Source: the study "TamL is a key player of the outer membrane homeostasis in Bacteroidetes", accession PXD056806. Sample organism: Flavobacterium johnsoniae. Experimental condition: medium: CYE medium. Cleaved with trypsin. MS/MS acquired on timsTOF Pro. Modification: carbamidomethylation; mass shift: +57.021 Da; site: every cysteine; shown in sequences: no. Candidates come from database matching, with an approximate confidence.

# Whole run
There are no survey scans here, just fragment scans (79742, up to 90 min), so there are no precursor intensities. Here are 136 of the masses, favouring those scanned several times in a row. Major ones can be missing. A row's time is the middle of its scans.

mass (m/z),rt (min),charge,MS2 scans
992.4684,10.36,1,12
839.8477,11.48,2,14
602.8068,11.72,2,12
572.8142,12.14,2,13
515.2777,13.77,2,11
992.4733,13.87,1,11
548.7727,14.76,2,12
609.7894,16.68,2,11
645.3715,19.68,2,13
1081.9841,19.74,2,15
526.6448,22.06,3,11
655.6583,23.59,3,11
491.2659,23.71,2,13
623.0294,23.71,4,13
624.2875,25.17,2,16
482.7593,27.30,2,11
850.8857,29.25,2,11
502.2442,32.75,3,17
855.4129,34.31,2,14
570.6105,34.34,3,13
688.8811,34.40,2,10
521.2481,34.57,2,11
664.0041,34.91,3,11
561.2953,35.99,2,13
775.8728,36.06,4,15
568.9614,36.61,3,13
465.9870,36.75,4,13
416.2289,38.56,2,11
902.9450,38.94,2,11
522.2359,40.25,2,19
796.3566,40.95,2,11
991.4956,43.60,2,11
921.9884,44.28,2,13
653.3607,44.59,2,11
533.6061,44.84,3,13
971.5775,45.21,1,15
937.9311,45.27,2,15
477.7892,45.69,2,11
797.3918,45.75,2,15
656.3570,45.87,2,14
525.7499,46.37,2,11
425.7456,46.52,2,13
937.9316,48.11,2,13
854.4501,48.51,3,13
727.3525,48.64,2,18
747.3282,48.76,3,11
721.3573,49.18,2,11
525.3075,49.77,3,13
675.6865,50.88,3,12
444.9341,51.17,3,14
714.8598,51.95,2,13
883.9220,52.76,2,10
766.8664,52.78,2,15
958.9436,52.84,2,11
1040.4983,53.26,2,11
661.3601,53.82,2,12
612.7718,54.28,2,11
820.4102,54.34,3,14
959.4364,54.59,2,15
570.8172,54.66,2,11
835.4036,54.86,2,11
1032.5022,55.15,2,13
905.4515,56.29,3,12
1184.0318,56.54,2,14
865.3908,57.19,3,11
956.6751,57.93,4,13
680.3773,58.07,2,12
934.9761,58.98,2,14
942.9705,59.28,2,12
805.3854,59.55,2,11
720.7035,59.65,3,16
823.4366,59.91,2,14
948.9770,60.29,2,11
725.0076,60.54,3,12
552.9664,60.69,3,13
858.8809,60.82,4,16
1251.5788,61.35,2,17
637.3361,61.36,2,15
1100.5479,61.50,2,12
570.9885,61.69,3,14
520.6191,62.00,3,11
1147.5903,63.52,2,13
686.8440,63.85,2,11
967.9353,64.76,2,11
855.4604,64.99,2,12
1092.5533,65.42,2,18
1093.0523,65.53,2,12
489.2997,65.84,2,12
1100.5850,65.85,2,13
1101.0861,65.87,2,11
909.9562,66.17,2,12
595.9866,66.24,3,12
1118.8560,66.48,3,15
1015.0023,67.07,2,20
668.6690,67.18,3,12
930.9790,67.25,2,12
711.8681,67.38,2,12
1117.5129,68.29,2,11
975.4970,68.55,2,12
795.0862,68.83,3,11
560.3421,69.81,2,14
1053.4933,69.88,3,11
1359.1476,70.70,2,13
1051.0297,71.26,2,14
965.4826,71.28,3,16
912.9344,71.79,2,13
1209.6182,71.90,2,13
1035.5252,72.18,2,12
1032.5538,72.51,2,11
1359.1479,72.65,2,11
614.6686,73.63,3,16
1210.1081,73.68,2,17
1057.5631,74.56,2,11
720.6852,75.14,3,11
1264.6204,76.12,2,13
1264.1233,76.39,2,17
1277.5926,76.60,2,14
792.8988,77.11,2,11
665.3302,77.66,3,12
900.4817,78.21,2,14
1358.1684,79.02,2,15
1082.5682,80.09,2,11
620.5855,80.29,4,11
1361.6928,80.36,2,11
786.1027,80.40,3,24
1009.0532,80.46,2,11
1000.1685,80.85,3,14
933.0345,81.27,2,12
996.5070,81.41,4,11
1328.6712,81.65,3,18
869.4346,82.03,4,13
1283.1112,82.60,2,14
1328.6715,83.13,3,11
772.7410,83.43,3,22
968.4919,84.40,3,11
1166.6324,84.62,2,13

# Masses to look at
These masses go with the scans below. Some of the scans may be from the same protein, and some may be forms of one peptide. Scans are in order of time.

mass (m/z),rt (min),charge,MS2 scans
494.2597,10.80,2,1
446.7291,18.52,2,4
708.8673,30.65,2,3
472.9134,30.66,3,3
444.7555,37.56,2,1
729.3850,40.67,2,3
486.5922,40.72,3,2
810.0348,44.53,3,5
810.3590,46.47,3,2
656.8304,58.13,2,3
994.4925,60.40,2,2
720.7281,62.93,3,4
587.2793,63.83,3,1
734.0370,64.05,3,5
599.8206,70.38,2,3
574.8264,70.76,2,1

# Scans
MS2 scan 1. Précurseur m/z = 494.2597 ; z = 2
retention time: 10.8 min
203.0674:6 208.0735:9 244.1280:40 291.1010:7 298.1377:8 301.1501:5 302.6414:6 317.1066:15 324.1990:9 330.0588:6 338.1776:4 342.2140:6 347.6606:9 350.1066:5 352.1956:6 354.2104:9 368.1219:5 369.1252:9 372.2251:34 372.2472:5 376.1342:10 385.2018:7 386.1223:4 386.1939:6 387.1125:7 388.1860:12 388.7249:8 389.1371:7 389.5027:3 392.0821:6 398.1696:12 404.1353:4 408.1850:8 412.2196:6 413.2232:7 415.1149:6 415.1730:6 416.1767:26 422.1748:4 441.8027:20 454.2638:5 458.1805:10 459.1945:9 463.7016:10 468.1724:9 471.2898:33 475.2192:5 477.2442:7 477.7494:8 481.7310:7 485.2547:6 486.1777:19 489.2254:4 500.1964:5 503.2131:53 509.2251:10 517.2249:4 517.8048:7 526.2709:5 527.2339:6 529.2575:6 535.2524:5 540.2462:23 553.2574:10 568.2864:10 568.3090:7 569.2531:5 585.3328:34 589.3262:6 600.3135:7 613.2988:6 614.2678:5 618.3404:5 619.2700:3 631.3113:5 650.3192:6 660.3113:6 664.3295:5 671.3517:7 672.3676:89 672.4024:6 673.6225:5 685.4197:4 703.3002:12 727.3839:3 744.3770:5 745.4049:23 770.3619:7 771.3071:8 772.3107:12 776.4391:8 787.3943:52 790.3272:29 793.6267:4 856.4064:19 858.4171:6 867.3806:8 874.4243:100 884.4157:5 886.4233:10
Top candidate: LSDSNVKPQ (confidence 0.99)
Peaks accounted for: 244.1280 y2, 298.1377 b3-H2O, 301.1501 int. SNV, 317.1066 int. DSN, 342.2140 int. NVK, 354.2104 y3-H2O, 372.2251 y3, 412.2196 b8-H2O++, 416.1767 int. DSNV, 454.2638 y4-NH3, 471.2898 y4, 485.2547 prec-H2O++, 489.2254 a5, 500.1964 b5-NH3, 517.2249 b5, 568.3090 y5-NH3, 585.3328 y5, 672.3676 y6, 744.3770 b7, 770.3619 y7-NH3, 787.3943 y7, 856.4064 y8-H2O, 874.4243 y8

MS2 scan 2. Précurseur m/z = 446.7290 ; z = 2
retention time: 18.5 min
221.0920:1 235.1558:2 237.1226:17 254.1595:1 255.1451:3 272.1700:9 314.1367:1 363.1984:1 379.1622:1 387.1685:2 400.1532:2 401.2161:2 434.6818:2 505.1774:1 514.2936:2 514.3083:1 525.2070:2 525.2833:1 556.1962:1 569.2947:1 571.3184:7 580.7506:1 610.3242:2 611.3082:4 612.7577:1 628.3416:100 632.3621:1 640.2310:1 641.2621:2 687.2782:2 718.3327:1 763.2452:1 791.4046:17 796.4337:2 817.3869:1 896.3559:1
Top candidate: TYGGIEPR (confidence 0.99)
Peaks accounted for: 221.0920 int. YG, 237.1226 a2, 254.1595 y2-H2O, 255.1451 y2-NH3, 272.1700 y2, 379.1622 b4, 401.2161 y3, 514.2936 y4, 571.3184 y5, 610.3242 y6-H2O, 611.3082 y6-NH3, 628.3416 y6, 718.3327 b7, 791.4046 y7

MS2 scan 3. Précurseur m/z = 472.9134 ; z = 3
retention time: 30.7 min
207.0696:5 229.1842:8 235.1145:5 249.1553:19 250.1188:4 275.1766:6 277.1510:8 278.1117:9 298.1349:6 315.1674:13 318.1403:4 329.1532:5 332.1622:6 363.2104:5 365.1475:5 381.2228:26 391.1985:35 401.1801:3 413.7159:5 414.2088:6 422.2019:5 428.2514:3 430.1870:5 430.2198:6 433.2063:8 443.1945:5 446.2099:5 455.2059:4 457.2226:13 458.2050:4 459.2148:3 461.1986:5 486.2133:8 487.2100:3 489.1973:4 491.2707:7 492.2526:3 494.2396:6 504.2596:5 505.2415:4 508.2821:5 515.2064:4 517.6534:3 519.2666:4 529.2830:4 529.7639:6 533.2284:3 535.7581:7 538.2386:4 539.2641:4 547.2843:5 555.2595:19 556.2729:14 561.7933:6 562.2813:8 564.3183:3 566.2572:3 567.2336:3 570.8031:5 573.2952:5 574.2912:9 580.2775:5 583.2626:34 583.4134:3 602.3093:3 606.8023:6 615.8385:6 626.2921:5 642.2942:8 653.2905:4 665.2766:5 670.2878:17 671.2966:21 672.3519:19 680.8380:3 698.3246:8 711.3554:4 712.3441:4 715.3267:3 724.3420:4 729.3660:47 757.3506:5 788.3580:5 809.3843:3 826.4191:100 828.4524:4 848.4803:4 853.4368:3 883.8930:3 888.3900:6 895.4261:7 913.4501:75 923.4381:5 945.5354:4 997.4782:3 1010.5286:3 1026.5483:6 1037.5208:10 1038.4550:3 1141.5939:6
Top candidate: LYNISPGYQHPK (confidence 0.99)
Peaks accounted for: 249.1553 a2, 250.1188 int. YN-CO, 277.1510 b2, 278.1117 int. YN, 315.1674 int. NIS, 363.2104 y3-H2O, 381.2228 y3, 391.1985 b3, 413.7159 y7++, 457.2226 y8++, 491.2707 y4-H2O, 492.2526 y4-NH3, 561.7933 y10-H2O++, 562.2813 y10-NH3++, 570.8031 y10++, 573.2952 b5-H2O, 574.2912 b5-NH3, 583.2626 int. PGYQH, 672.3519 y5, 712.3441 y6-NH3, 729.3660 y6, 809.3843 y7-NH3, 826.4191 y7, 895.4261 y8-H2O, 913.4501 y8, 1026.5483 y9

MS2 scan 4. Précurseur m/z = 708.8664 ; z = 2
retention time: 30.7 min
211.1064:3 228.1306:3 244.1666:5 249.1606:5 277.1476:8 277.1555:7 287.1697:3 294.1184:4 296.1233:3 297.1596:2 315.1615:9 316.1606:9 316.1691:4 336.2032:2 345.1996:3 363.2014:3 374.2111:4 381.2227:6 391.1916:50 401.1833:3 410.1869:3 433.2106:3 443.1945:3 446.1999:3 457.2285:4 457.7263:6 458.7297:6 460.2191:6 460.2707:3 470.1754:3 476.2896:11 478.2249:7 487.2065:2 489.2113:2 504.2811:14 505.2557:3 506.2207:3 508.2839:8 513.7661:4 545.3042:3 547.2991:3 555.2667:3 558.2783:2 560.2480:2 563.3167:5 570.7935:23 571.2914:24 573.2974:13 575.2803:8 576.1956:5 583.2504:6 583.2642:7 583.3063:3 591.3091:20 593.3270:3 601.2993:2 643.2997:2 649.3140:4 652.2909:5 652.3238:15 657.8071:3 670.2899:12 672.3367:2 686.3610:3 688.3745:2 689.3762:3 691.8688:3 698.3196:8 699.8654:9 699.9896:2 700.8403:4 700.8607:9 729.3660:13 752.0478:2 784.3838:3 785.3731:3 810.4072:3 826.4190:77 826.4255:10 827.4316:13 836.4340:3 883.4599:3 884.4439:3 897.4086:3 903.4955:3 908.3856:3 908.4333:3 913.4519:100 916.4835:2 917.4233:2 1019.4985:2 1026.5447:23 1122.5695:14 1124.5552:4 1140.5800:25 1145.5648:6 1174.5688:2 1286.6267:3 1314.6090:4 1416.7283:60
Same neutral mass as scan 3, in a different charge state and at about the same time. The peaks in common include that scan's y3, y5, y6, y7, y8, y8++, y9 and y10++.
Top candidate: LYNISPGYQHPK (confidence 0.99)
Peaks accounted for: 244.1666 y2, 249.1606 a2, 277.1555 b2, 363.2014 a3, 381.2227 y3, 391.1916 b3, 446.1999 int. PGYQ, 457.2285 y8++, 476.2896 a4, 478.2249 int. YNIS, 504.2811 b4, 505.2557 y9-NH3++, 513.7661 y9++, 563.3167 a5, 570.7935 y10++, 571.2914 y10++ iso1, 573.2974 b5-H2O, 583.2642 int. PGYQH, 591.3091 b5, 652.3238 y11++, 672.3367 y5, 688.3745 b6, 699.8654 prec-H2O++, 729.3660 y6, 826.4190 y7, 908.4333 b8, 913.4519 y8, 1019.4985 b9-NH3, 1026.5447 y9, 1122.5695 y10-H2O, 1140.5800 y10, 1286.6267 y11-NH3, 1416.7283 prec

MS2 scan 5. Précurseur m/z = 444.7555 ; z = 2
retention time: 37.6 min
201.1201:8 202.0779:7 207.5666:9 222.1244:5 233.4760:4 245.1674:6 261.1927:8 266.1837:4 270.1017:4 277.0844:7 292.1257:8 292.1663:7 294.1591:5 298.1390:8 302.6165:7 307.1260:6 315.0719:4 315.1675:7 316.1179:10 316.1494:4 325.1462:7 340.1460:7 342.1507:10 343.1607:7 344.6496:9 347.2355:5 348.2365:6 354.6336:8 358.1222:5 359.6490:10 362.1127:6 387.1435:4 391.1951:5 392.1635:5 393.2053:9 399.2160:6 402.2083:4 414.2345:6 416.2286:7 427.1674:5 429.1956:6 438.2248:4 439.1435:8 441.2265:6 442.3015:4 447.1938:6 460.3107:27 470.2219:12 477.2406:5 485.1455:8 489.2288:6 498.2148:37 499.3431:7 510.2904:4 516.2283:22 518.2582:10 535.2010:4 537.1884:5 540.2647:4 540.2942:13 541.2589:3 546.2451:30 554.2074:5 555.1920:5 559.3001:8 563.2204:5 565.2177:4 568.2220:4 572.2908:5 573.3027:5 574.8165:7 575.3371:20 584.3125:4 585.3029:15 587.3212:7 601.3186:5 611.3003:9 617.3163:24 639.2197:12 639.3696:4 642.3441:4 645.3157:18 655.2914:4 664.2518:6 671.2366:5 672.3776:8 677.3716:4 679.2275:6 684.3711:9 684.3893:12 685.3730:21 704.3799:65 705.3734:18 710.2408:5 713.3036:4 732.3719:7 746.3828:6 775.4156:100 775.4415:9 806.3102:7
Top candidate: LAEDLSIK (confidence 0.99)
Peaks accounted for: 298.1390 int. DLS-H2O, 316.1494 int. DLS, 429.1956 b4, 442.3015 y4-H2O, 460.3107 y4, 575.3371 y5, 611.3003 b6-H2O, 704.3799 y6, 775.4156 y7

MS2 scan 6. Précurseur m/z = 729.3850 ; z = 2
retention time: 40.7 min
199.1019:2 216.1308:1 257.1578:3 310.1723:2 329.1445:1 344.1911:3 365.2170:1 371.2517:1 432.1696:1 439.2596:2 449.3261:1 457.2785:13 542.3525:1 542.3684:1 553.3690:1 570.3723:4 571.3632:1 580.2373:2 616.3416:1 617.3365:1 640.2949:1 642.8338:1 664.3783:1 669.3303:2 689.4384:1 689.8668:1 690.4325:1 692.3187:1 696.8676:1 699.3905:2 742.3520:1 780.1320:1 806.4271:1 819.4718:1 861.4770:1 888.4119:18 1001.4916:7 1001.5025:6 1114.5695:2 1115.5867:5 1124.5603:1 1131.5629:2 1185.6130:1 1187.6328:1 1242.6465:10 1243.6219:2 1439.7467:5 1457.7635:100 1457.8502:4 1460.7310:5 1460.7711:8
Top candidate: SKGALIFTNSEYK (confidence 0.99)
Peaks accounted for: 216.1308 b2, 310.1723 y2, 344.1911 b4, 432.1696 int. TNSE, 439.2596 b5-H2O, 457.2785 b5, 542.3684 a6, 570.3723 b6, 640.2949 y5, 888.4119 y7, 1001.4916 y8, 1114.5695 y9, 1131.5629 b11-NH3, 1185.6130 y10, 1242.6465 y11, 1457.7635 prec

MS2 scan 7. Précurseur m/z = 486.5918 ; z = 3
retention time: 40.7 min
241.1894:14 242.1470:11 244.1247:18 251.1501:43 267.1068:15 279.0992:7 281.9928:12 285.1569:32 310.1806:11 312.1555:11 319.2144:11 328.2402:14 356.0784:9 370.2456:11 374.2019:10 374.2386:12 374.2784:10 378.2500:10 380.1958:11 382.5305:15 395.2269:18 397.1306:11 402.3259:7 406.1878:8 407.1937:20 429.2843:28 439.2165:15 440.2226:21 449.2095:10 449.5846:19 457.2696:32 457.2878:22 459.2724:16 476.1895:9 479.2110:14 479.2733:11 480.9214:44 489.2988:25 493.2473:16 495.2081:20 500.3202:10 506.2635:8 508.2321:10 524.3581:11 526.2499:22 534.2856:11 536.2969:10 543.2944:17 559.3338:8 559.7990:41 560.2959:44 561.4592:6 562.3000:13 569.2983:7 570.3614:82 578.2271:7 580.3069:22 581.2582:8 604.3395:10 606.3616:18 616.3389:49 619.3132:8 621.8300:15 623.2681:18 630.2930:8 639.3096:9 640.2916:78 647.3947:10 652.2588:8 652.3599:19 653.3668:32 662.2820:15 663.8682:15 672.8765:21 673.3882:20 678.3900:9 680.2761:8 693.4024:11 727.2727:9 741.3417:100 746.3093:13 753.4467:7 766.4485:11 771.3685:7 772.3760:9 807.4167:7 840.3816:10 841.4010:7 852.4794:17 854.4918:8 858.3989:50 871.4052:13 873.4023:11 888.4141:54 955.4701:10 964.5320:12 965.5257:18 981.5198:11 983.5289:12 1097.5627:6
The same neutral mass as scan 6, at another charge and at about the same time. The peaks in common include scan 6's b5, b6, y2, y5 and y7.
Top candidate: SKGALIFTNSEYK (confidence 0.99)
Peaks accounted for: 310.1806 y2, 370.2456 int. KGAL, 429.2843 a5, 439.2165 y3, 457.2696 b5, 480.9214 prec-NH3+++, 508.2321 y4-H2O, 526.2499 y4, 570.3614 b6, 621.8300 y11++, 623.2681 y5-NH3, 640.2916 y5, 741.3417 y6, 888.4141 y7, 1097.5627 y9-NH3
Likely co-fragmented peptide: LIIHESIYDKVK, 3+, precursor 486.61. Ions: 374.2784 y3, 606.3616 b5, 852.4794 y7, 981.5198 y8

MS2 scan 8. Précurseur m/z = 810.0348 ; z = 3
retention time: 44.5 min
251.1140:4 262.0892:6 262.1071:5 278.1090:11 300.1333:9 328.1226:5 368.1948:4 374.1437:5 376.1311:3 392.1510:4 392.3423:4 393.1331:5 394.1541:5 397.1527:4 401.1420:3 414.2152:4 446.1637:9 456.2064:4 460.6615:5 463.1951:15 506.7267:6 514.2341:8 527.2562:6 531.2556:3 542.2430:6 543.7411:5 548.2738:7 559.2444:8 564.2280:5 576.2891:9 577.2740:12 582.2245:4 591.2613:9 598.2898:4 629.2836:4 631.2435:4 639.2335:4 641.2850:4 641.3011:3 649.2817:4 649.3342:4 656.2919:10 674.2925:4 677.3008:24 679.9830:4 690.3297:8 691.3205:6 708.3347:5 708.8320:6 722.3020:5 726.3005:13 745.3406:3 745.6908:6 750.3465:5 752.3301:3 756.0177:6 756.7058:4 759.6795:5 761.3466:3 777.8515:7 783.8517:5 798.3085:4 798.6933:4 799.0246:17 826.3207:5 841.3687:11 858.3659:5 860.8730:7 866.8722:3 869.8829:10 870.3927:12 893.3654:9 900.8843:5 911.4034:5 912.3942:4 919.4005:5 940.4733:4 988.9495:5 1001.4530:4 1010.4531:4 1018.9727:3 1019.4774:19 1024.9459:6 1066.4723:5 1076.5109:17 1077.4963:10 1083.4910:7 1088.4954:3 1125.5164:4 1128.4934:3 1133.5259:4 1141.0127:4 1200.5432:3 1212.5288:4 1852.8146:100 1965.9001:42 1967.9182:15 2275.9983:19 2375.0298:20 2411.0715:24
Top candidate: YNNAINANNNLEATAYYSHDR (confidence 0.99)
Peaks accounted for: 278.1090 b2, 374.1437 b3-H2O, 392.1510 b3, 446.1637 b4-NH3, 456.2064 y7++, 463.1951 b4, 506.7267 y8++, 514.2341 y4, 542.2430 y9++, 559.2444 b5-NH3, 576.2891 b5, 677.3008 y5, 690.3297 b6, 761.3466 b7, 858.3659 b8-NH3, 860.8730 y15-H2O++, 869.8829 y15++, 911.4034 y7, 1010.4531 y18-NH3++, 1018.9727 y18++, 1066.4723 y9-NH3, 1083.4910 y9, 1212.5288 y10, 1852.8146 y16, 1965.9001 y17

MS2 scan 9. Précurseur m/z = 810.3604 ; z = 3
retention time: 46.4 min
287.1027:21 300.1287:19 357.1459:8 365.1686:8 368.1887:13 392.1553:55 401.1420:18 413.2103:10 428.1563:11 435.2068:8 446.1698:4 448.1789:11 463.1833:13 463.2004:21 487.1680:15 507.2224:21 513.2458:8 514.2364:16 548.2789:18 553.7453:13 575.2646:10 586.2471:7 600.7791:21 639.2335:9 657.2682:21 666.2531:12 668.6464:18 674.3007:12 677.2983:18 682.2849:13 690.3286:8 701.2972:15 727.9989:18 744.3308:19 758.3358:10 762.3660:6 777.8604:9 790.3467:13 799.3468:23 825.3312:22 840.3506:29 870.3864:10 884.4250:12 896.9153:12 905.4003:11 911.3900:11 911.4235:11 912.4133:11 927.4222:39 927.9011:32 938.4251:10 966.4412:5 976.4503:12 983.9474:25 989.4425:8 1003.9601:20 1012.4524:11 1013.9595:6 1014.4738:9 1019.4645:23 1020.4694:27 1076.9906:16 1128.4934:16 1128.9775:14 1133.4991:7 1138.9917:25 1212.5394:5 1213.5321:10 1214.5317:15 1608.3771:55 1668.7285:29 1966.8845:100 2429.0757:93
Relative to scan 8, this peptide measures about 0.98 Da heavier. The peaks in common include scan 8's b3, b4, b6, y4, y5, y7 and y10. Moved by the same mass, divided by the ion's charge: scan 8's y15++ to 870.3864, y17 to 1966.8845, y18++ to 1019.4645.
Top candidate: YNNAINANNN(deam)LEATAYYSHDR (confidence 0.70); alternatively YNNAINANN(deam)NLEATAYYSHDR (confidence 0.15); alternatively YNNAINAN(deam)NNLEATAYYSHDR (confidence 0.10)
Same sequence; the site is what is uncertain.
Peaks accounted for (first sequence): 300.1287 int. NNA, 392.1553 b3, 446.1698 b4-NH3, 463.2004 b4, 514.2364 y4, 677.2983 y5, 690.3286 b6, 744.3308 b7-NH3, 840.3506 y6, 870.3864 y15++, 911.3900 y7, 927.4222 y16++, 983.9474 y17++, 989.4425 b9, 1012.4524 y8, 1019.4645 y18++, 1133.4991 y20++, 1212.5394 y10, 1668.7285 y14, 1966.8845 y17, 2429.0757 prec

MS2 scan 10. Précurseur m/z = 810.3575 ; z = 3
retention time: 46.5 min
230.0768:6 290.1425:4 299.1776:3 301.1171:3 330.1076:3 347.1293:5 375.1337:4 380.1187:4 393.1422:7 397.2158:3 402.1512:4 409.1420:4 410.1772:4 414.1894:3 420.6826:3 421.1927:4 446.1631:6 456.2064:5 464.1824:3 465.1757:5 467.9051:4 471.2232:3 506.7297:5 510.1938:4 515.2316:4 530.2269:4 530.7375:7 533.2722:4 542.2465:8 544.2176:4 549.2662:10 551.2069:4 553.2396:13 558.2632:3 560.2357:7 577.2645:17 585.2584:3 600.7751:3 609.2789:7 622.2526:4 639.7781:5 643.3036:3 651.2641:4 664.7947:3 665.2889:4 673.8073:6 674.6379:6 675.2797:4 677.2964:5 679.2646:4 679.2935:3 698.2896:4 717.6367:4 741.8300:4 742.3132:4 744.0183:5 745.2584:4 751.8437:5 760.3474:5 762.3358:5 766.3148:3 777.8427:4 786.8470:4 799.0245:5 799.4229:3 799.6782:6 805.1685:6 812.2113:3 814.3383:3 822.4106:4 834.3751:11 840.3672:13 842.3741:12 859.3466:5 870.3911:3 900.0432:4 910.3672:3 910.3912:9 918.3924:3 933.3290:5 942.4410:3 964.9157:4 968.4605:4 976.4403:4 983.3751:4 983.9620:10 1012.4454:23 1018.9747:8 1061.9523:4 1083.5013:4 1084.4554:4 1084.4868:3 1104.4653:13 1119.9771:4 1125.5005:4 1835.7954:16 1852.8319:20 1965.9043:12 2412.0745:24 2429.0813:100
Relative to scan 8, the neutral mass is about 0.97 Da heavier. Shared peaks include that scan's y5, y7++, y8++, y9, y9++, y16, y17 and y18++. Moved by the same mass: scan 8's b5 to 577.2645.
Top candidate: YN(deam)NAINANNNLEATAYYSHDR (confidence 0.55); alternatively YNN(deam)AINANNNLEATAYYSHDR (confidence 0.35)
Same sequence; the site is what is uncertain.
Peaks accounted for (first sequence): 290.1425 y2, 301.1171 int. N(deam)NA, 375.1337 b3-H2O, 393.1422 b3, 410.1772 y3-NH3, 420.6826 y6++, 446.1631 b4-H2O, 456.2064 y7++, 464.1824 b4, 471.2232 int. NNLE, 506.7297 y8++, 542.2465 y9++, 549.2662 a5, 560.2357 b5-NH3, 577.2645 b5, 677.2964 y5, 762.3358 b7, 834.3751 y14++, 840.3672 y6, 859.3466 b8-NH3, 918.3924 y16-NH3++, 1012.4454 y8, 1018.9747 y18++, 1061.9523 b19-NH3++, 1083.5013 y9, 1104.4653 b10, 1835.7954 y16-NH3, 1852.8319 y16, 1965.9043 y17, 2429.0813 prec

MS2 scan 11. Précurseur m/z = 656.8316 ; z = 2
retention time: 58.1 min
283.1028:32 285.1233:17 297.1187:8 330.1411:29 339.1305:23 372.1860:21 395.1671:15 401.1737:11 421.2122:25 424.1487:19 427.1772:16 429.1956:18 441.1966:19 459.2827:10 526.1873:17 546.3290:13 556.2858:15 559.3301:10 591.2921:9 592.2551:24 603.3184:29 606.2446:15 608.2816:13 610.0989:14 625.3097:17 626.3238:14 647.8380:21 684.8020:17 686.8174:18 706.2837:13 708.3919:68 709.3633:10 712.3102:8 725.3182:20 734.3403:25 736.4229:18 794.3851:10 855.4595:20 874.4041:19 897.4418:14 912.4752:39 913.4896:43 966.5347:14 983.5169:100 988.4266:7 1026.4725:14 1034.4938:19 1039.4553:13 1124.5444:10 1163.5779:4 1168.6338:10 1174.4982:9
Top candidate: NSQAGFYDGIIK (confidence 0.45); alternatively NSQAGFYDGILK (confidence 0.45)
Leucine and isoleucine cannot be told apart here.
Peaks accounted for (first sequence): 330.1411 b3, 401.1737 b4, 556.2858 y10++, 591.2921 y11-NH3++, 708.3919 y6, 855.4595 y7, 912.4752 y8, 983.5169 y9

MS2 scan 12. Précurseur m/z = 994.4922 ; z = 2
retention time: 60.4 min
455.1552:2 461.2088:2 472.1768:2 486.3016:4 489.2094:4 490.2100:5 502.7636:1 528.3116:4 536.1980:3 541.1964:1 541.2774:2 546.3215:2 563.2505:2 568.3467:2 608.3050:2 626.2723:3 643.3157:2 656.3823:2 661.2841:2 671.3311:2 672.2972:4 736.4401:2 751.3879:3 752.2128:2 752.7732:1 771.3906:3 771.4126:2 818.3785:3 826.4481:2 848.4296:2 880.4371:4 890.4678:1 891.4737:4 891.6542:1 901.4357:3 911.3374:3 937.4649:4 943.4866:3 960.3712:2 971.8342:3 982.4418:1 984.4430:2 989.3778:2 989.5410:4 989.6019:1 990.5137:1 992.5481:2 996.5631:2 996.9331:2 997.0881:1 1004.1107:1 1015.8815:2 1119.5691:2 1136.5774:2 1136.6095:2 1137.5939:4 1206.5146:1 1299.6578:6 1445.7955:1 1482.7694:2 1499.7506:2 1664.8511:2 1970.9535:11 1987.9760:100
Top candidate: NNPYSIYFVTDQN(deam)GKVK (confidence 0.85)
Peaks accounted for: 472.1768 b4-NH3, 489.2094 b4, 546.3215 y5, 672.2972 b6-NH3, 771.3906 y7-H2O, 880.4371 y15++, 890.4678 y8, 937.4649 y16++, 982.4418 b8-NH3, 989.5410 y9, 1119.5691 y10-NH3, 1136.6095 y10, 1299.6578 y11, 1482.7694 y13-NH3, 1499.7506 y13, 1987.9760 prec

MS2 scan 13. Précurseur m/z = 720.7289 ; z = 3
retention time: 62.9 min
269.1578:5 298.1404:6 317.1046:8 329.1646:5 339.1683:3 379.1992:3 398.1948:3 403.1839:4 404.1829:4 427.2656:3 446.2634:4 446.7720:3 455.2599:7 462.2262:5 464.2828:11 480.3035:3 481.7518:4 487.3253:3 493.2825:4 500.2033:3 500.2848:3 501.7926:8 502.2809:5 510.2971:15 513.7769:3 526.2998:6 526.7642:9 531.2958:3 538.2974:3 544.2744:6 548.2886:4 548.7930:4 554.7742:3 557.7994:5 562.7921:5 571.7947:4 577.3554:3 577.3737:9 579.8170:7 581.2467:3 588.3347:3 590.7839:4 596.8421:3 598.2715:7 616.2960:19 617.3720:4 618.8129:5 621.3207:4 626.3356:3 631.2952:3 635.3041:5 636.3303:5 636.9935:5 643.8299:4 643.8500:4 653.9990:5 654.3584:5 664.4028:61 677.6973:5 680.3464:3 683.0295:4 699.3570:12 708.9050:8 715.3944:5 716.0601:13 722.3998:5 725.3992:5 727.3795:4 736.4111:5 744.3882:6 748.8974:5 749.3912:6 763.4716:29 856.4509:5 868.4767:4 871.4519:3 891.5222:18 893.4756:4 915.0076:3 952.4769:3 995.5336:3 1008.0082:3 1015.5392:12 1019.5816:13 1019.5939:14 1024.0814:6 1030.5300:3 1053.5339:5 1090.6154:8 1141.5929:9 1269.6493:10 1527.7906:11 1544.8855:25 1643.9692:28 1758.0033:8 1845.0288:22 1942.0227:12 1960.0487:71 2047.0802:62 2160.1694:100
Against scan 1, this peptide measures about 1172.66 Da heavier. Shared peaks include that scan's b7. Shifted by that mass: scan 1's y3 to 1544.8855 (y14 here), y4 to 1643.9692 (y15 here), y5 to 1758.0033 (y16 here), y6 to 1845.0288 (y17 here), y7 to 1960.0487 (y18 here).
Top candidate: LSDSNVKPQTAQQVSLGLFK (confidence 0.99)
Peaks accounted for: 298.1404 b3-H2O, 403.1839 b4, 446.2634 y8++, 455.2599 int. KPQT, 464.2828 y4, 500.2033 b5-NH3, 501.7926 y9-NH3++, 510.2971 y9++, 526.7642 b10-H2O++, 562.7921 b11-NH3++, 577.3737 y5, 598.2715 b6-H2O, 616.2960 b6, 664.4028 y6, 683.0295 y19+++, 699.3570 b13++, 708.9050 y13++, 744.3882 b7, 748.8974 b14++, 763.4716 y7, 891.5222 y8, 952.4769 b9-NH3, 1015.5392 y19-NH3++, 1019.5939 y9, 1053.5339 b10-NH3, 1090.6154 y10, 1141.5929 b11, 1269.6493 b12, 1544.8855 y14, 1643.9692 y15, 1758.0033 y16, 1845.0288 y17, 1942.0227 y18-H2O, 1960.0487 y18, 2047.0802 y19, 2160.1694 prec

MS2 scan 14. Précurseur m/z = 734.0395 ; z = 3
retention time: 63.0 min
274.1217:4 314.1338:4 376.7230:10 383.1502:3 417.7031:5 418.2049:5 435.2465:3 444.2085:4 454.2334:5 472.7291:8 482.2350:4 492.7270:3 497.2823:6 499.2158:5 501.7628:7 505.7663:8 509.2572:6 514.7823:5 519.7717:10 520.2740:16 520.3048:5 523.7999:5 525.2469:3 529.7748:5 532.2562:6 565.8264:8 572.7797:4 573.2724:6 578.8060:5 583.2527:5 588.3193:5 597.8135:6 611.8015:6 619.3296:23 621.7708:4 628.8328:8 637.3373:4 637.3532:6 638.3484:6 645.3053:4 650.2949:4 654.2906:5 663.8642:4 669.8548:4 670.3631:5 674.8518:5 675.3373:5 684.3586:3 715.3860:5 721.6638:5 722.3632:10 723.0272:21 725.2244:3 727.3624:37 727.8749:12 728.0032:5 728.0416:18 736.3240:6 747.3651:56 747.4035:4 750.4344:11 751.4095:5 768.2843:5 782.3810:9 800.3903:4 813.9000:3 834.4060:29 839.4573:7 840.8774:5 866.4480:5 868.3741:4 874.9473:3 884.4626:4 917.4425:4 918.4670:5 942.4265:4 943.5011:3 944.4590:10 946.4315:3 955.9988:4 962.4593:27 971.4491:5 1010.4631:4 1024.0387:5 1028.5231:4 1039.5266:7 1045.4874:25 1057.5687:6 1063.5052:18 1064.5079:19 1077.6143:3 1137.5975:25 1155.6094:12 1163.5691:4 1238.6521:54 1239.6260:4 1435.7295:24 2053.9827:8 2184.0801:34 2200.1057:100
Top candidate: QYIHLLS(-h2o)SNVTQSPTDTWK (confidence 0.15); alternatively QYIHLLSS(-h2o)NVTQSPTDTWK (confidence 0.15)
Same sequence; the site is what is uncertain.
Peaks accounted for (first sequence): 274.1217 b2-H2O, 314.1338 int. PTD, 417.7031 y7++, 454.2334 b8-NH3++, 472.7291 y8-H2O++, 519.7717 b9++, 525.2469 b4-NH3, 532.2562 y9++, 572.7797 y10-H2O++, 573.2724 y10-NH3++, 637.3532 b5-H2O, 674.8518 b12-H2O++, 675.3373 b12-NH3++, 728.0416 prec-H2O+++, 747.3651 y6, 750.4344 b6-H2O, 751.4095 b6-NH3, 834.4060 y7, 944.4590 y8-H2O, 962.4593 y8, 1045.4874 y9-H2O, 1063.5052 y9, 1064.5079 y9 iso1, 1137.5975 b10, 1238.6521 b11, 1435.7295 b13-H2O, 2053.9827 b18, 2200.1057 prec

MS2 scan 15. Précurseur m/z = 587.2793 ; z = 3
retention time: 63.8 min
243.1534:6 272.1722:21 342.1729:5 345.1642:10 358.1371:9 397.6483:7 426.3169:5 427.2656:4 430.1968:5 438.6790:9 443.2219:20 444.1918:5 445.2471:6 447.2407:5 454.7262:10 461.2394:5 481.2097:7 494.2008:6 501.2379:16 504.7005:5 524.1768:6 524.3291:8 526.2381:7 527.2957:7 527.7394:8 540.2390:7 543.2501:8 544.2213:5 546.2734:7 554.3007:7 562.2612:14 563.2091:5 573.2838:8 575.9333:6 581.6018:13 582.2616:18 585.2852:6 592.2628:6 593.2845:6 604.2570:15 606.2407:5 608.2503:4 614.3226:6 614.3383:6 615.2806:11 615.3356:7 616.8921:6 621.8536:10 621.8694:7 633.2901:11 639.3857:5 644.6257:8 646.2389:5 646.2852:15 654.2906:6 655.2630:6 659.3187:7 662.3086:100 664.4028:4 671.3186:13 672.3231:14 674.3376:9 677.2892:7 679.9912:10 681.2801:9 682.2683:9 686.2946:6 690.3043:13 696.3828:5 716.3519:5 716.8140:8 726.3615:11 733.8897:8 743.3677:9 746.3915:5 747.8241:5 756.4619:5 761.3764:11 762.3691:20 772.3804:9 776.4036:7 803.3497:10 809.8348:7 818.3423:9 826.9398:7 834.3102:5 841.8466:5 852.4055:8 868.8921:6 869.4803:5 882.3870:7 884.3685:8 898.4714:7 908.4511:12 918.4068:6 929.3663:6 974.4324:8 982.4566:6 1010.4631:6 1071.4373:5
Against scan 12, this peptide measures about 228.15 Da lighter. Moved by the same mass: that scan's y8 to 662.3086 (y6 here), y9 to 761.3764 (y7 here), y10 to 908.4511 (y8 here).
Top candidate: NNPYSIYFVTDQNGK (confidence 0.60)
Peaks accounted for: 358.1371 int. DQN, 454.7262 y8++, 461.2394 int. PYSI, 527.7394 y9-NH3++, 543.2501 y5-H2O, 581.6018 prec-NH3+++, 662.3086 y6, 671.3186 b6-H2O, 743.3677 y7-H2O, 761.3764 y7, 908.4511 y8

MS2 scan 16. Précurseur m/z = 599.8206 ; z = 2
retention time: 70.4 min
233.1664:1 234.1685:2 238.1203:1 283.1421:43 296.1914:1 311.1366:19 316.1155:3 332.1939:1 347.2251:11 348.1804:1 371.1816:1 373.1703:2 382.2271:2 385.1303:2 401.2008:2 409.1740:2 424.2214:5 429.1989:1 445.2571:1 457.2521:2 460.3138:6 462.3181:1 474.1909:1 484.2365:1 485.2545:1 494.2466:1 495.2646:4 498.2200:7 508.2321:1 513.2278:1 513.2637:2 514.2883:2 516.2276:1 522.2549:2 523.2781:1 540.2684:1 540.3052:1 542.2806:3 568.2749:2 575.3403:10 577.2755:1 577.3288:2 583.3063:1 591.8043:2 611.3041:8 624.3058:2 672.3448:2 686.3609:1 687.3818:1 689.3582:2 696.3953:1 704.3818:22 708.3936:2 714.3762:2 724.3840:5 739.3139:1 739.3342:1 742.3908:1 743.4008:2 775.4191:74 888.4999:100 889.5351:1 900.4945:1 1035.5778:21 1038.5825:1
Compared with scan 5, the neutral mass is about 310.13 Da heavier. Shared peaks include that scan's y4, y5, y6 and y7. Shifted by that mass: that scan's b4 to 739.3342 (b6 here).
Top candidate: YFLAEDLSIK (confidence 0.99)
Peaks accounted for: 283.1421 a2, 311.1366 b2, 316.1155 int. AED, 332.1939 int. FLA, 347.2251 y3, 424.2214 b3, 429.1989 int. LAED, 460.3138 y4, 495.2646 b4, 575.3403 y5, 624.3058 b5, 686.3609 y6-H2O, 704.3818 y6, 739.3342 b6, 775.4191 y7, 888.4999 y8, 1035.5778 y9

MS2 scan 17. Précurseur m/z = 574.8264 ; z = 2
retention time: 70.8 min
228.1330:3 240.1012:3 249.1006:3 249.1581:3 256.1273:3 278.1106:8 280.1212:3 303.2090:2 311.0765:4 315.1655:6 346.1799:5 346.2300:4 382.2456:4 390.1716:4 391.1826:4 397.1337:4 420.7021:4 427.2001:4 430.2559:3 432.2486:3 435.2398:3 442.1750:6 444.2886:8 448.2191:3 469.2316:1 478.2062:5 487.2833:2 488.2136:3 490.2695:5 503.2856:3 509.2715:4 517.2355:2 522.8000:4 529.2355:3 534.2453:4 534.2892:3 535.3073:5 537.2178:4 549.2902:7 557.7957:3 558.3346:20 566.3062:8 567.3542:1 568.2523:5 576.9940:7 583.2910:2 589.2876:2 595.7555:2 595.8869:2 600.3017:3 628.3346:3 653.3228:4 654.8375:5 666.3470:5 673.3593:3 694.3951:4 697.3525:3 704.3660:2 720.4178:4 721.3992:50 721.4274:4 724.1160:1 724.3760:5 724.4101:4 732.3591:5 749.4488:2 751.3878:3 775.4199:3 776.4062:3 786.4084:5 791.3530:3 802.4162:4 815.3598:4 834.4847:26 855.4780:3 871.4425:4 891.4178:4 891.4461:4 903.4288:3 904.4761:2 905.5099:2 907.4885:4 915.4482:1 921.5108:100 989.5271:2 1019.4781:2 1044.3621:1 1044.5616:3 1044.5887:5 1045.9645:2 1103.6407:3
Top candidate: NISIYNVLGR (confidence 0.99)
Peaks accounted for: 228.1330 b2, 278.1106 int. YN, 315.1655 b3, 444.2886 y4, 558.3346 y5, 566.3062 prec-NH3++, 704.3660 y6-NH3, 721.3992 y6, 786.4084 b7-H2O, 834.4847 y7, 904.4761 y8-NH3, 921.5108 y8

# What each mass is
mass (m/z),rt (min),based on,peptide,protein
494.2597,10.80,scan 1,LSDSNVKPQ,"TonB-dependent receptor, plug (A5FJZ8)"
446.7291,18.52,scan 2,TYGGIEPR,"TonB-dependent receptor, plug (A5FJZ8)"
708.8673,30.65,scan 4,LYNISPGYQHPK,"TonB-dependent receptor, plug (A5FJZ8)"
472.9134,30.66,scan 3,LYNISPGYQHPK,"TonB-dependent receptor, plug (A5FJZ8)"
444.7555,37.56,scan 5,LAEDLSIK,"TonB-dependent receptor, plug (A5FJZ8)"
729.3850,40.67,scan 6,SKGALIFTNSEYK,"TonB-dependent receptor, plug (A5FJZ8)"
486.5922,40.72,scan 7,SKGALIFTNSEYK,"TonB-dependent receptor, plug (A5FJZ8)"
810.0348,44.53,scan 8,YNNAINANNNLEATAYYSHDR,"TonB-dependent receptor, plug (A5FJZ8)"
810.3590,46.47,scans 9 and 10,YNNAINANNN(deam)LEATAYYSHDR (site uncertain),"TonB-dependent receptor, plug (A5FJZ8)"
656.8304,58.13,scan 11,NSQAGFYDGIIK (I or L uncertain),"TonB-dependent receptor, plug (A5FJZ8)"
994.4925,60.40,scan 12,NNPYSIYFVTDQN(deam)GKVK,"TonB-dependent receptor, plug (A5FJZ8)"
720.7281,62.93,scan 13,LSDSNVKPQTAQQVSLGLFK,"TonB-dependent receptor, plug (A5FJZ8)"
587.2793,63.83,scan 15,NNPYSIYFVTDQNGK (uncertain),"TonB-dependent receptor, plug (A5FJZ8), if the peptide is right"
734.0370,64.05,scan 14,QYIHLLS(-h2o)SNVTQSPTDTWK (only a guess),"TonB-dependent receptor, plug (A5FJZ8), if the peptide is right"
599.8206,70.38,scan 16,YFLAEDLSIK,"TonB-dependent receptor, plug (A5FJZ8)"
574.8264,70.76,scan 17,NISIYNVLGR,"TonB-dependent receptor, plug (A5FJZ8)"

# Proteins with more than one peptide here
- Scans 1, 2, 3, 4, 5, 6, 7, 8, 9, 10, 11, 12, 13, 16 and 17: 11 peptides of TonB-dependent receptor, plug (Fjoh_1438, A5FJZ8). These scans cover residues 427-459, 487-499, 545-556, 636-643, 648-657, 684-703 and 882-908 of its 928 residues. Scans 14 and 15 may belong here too.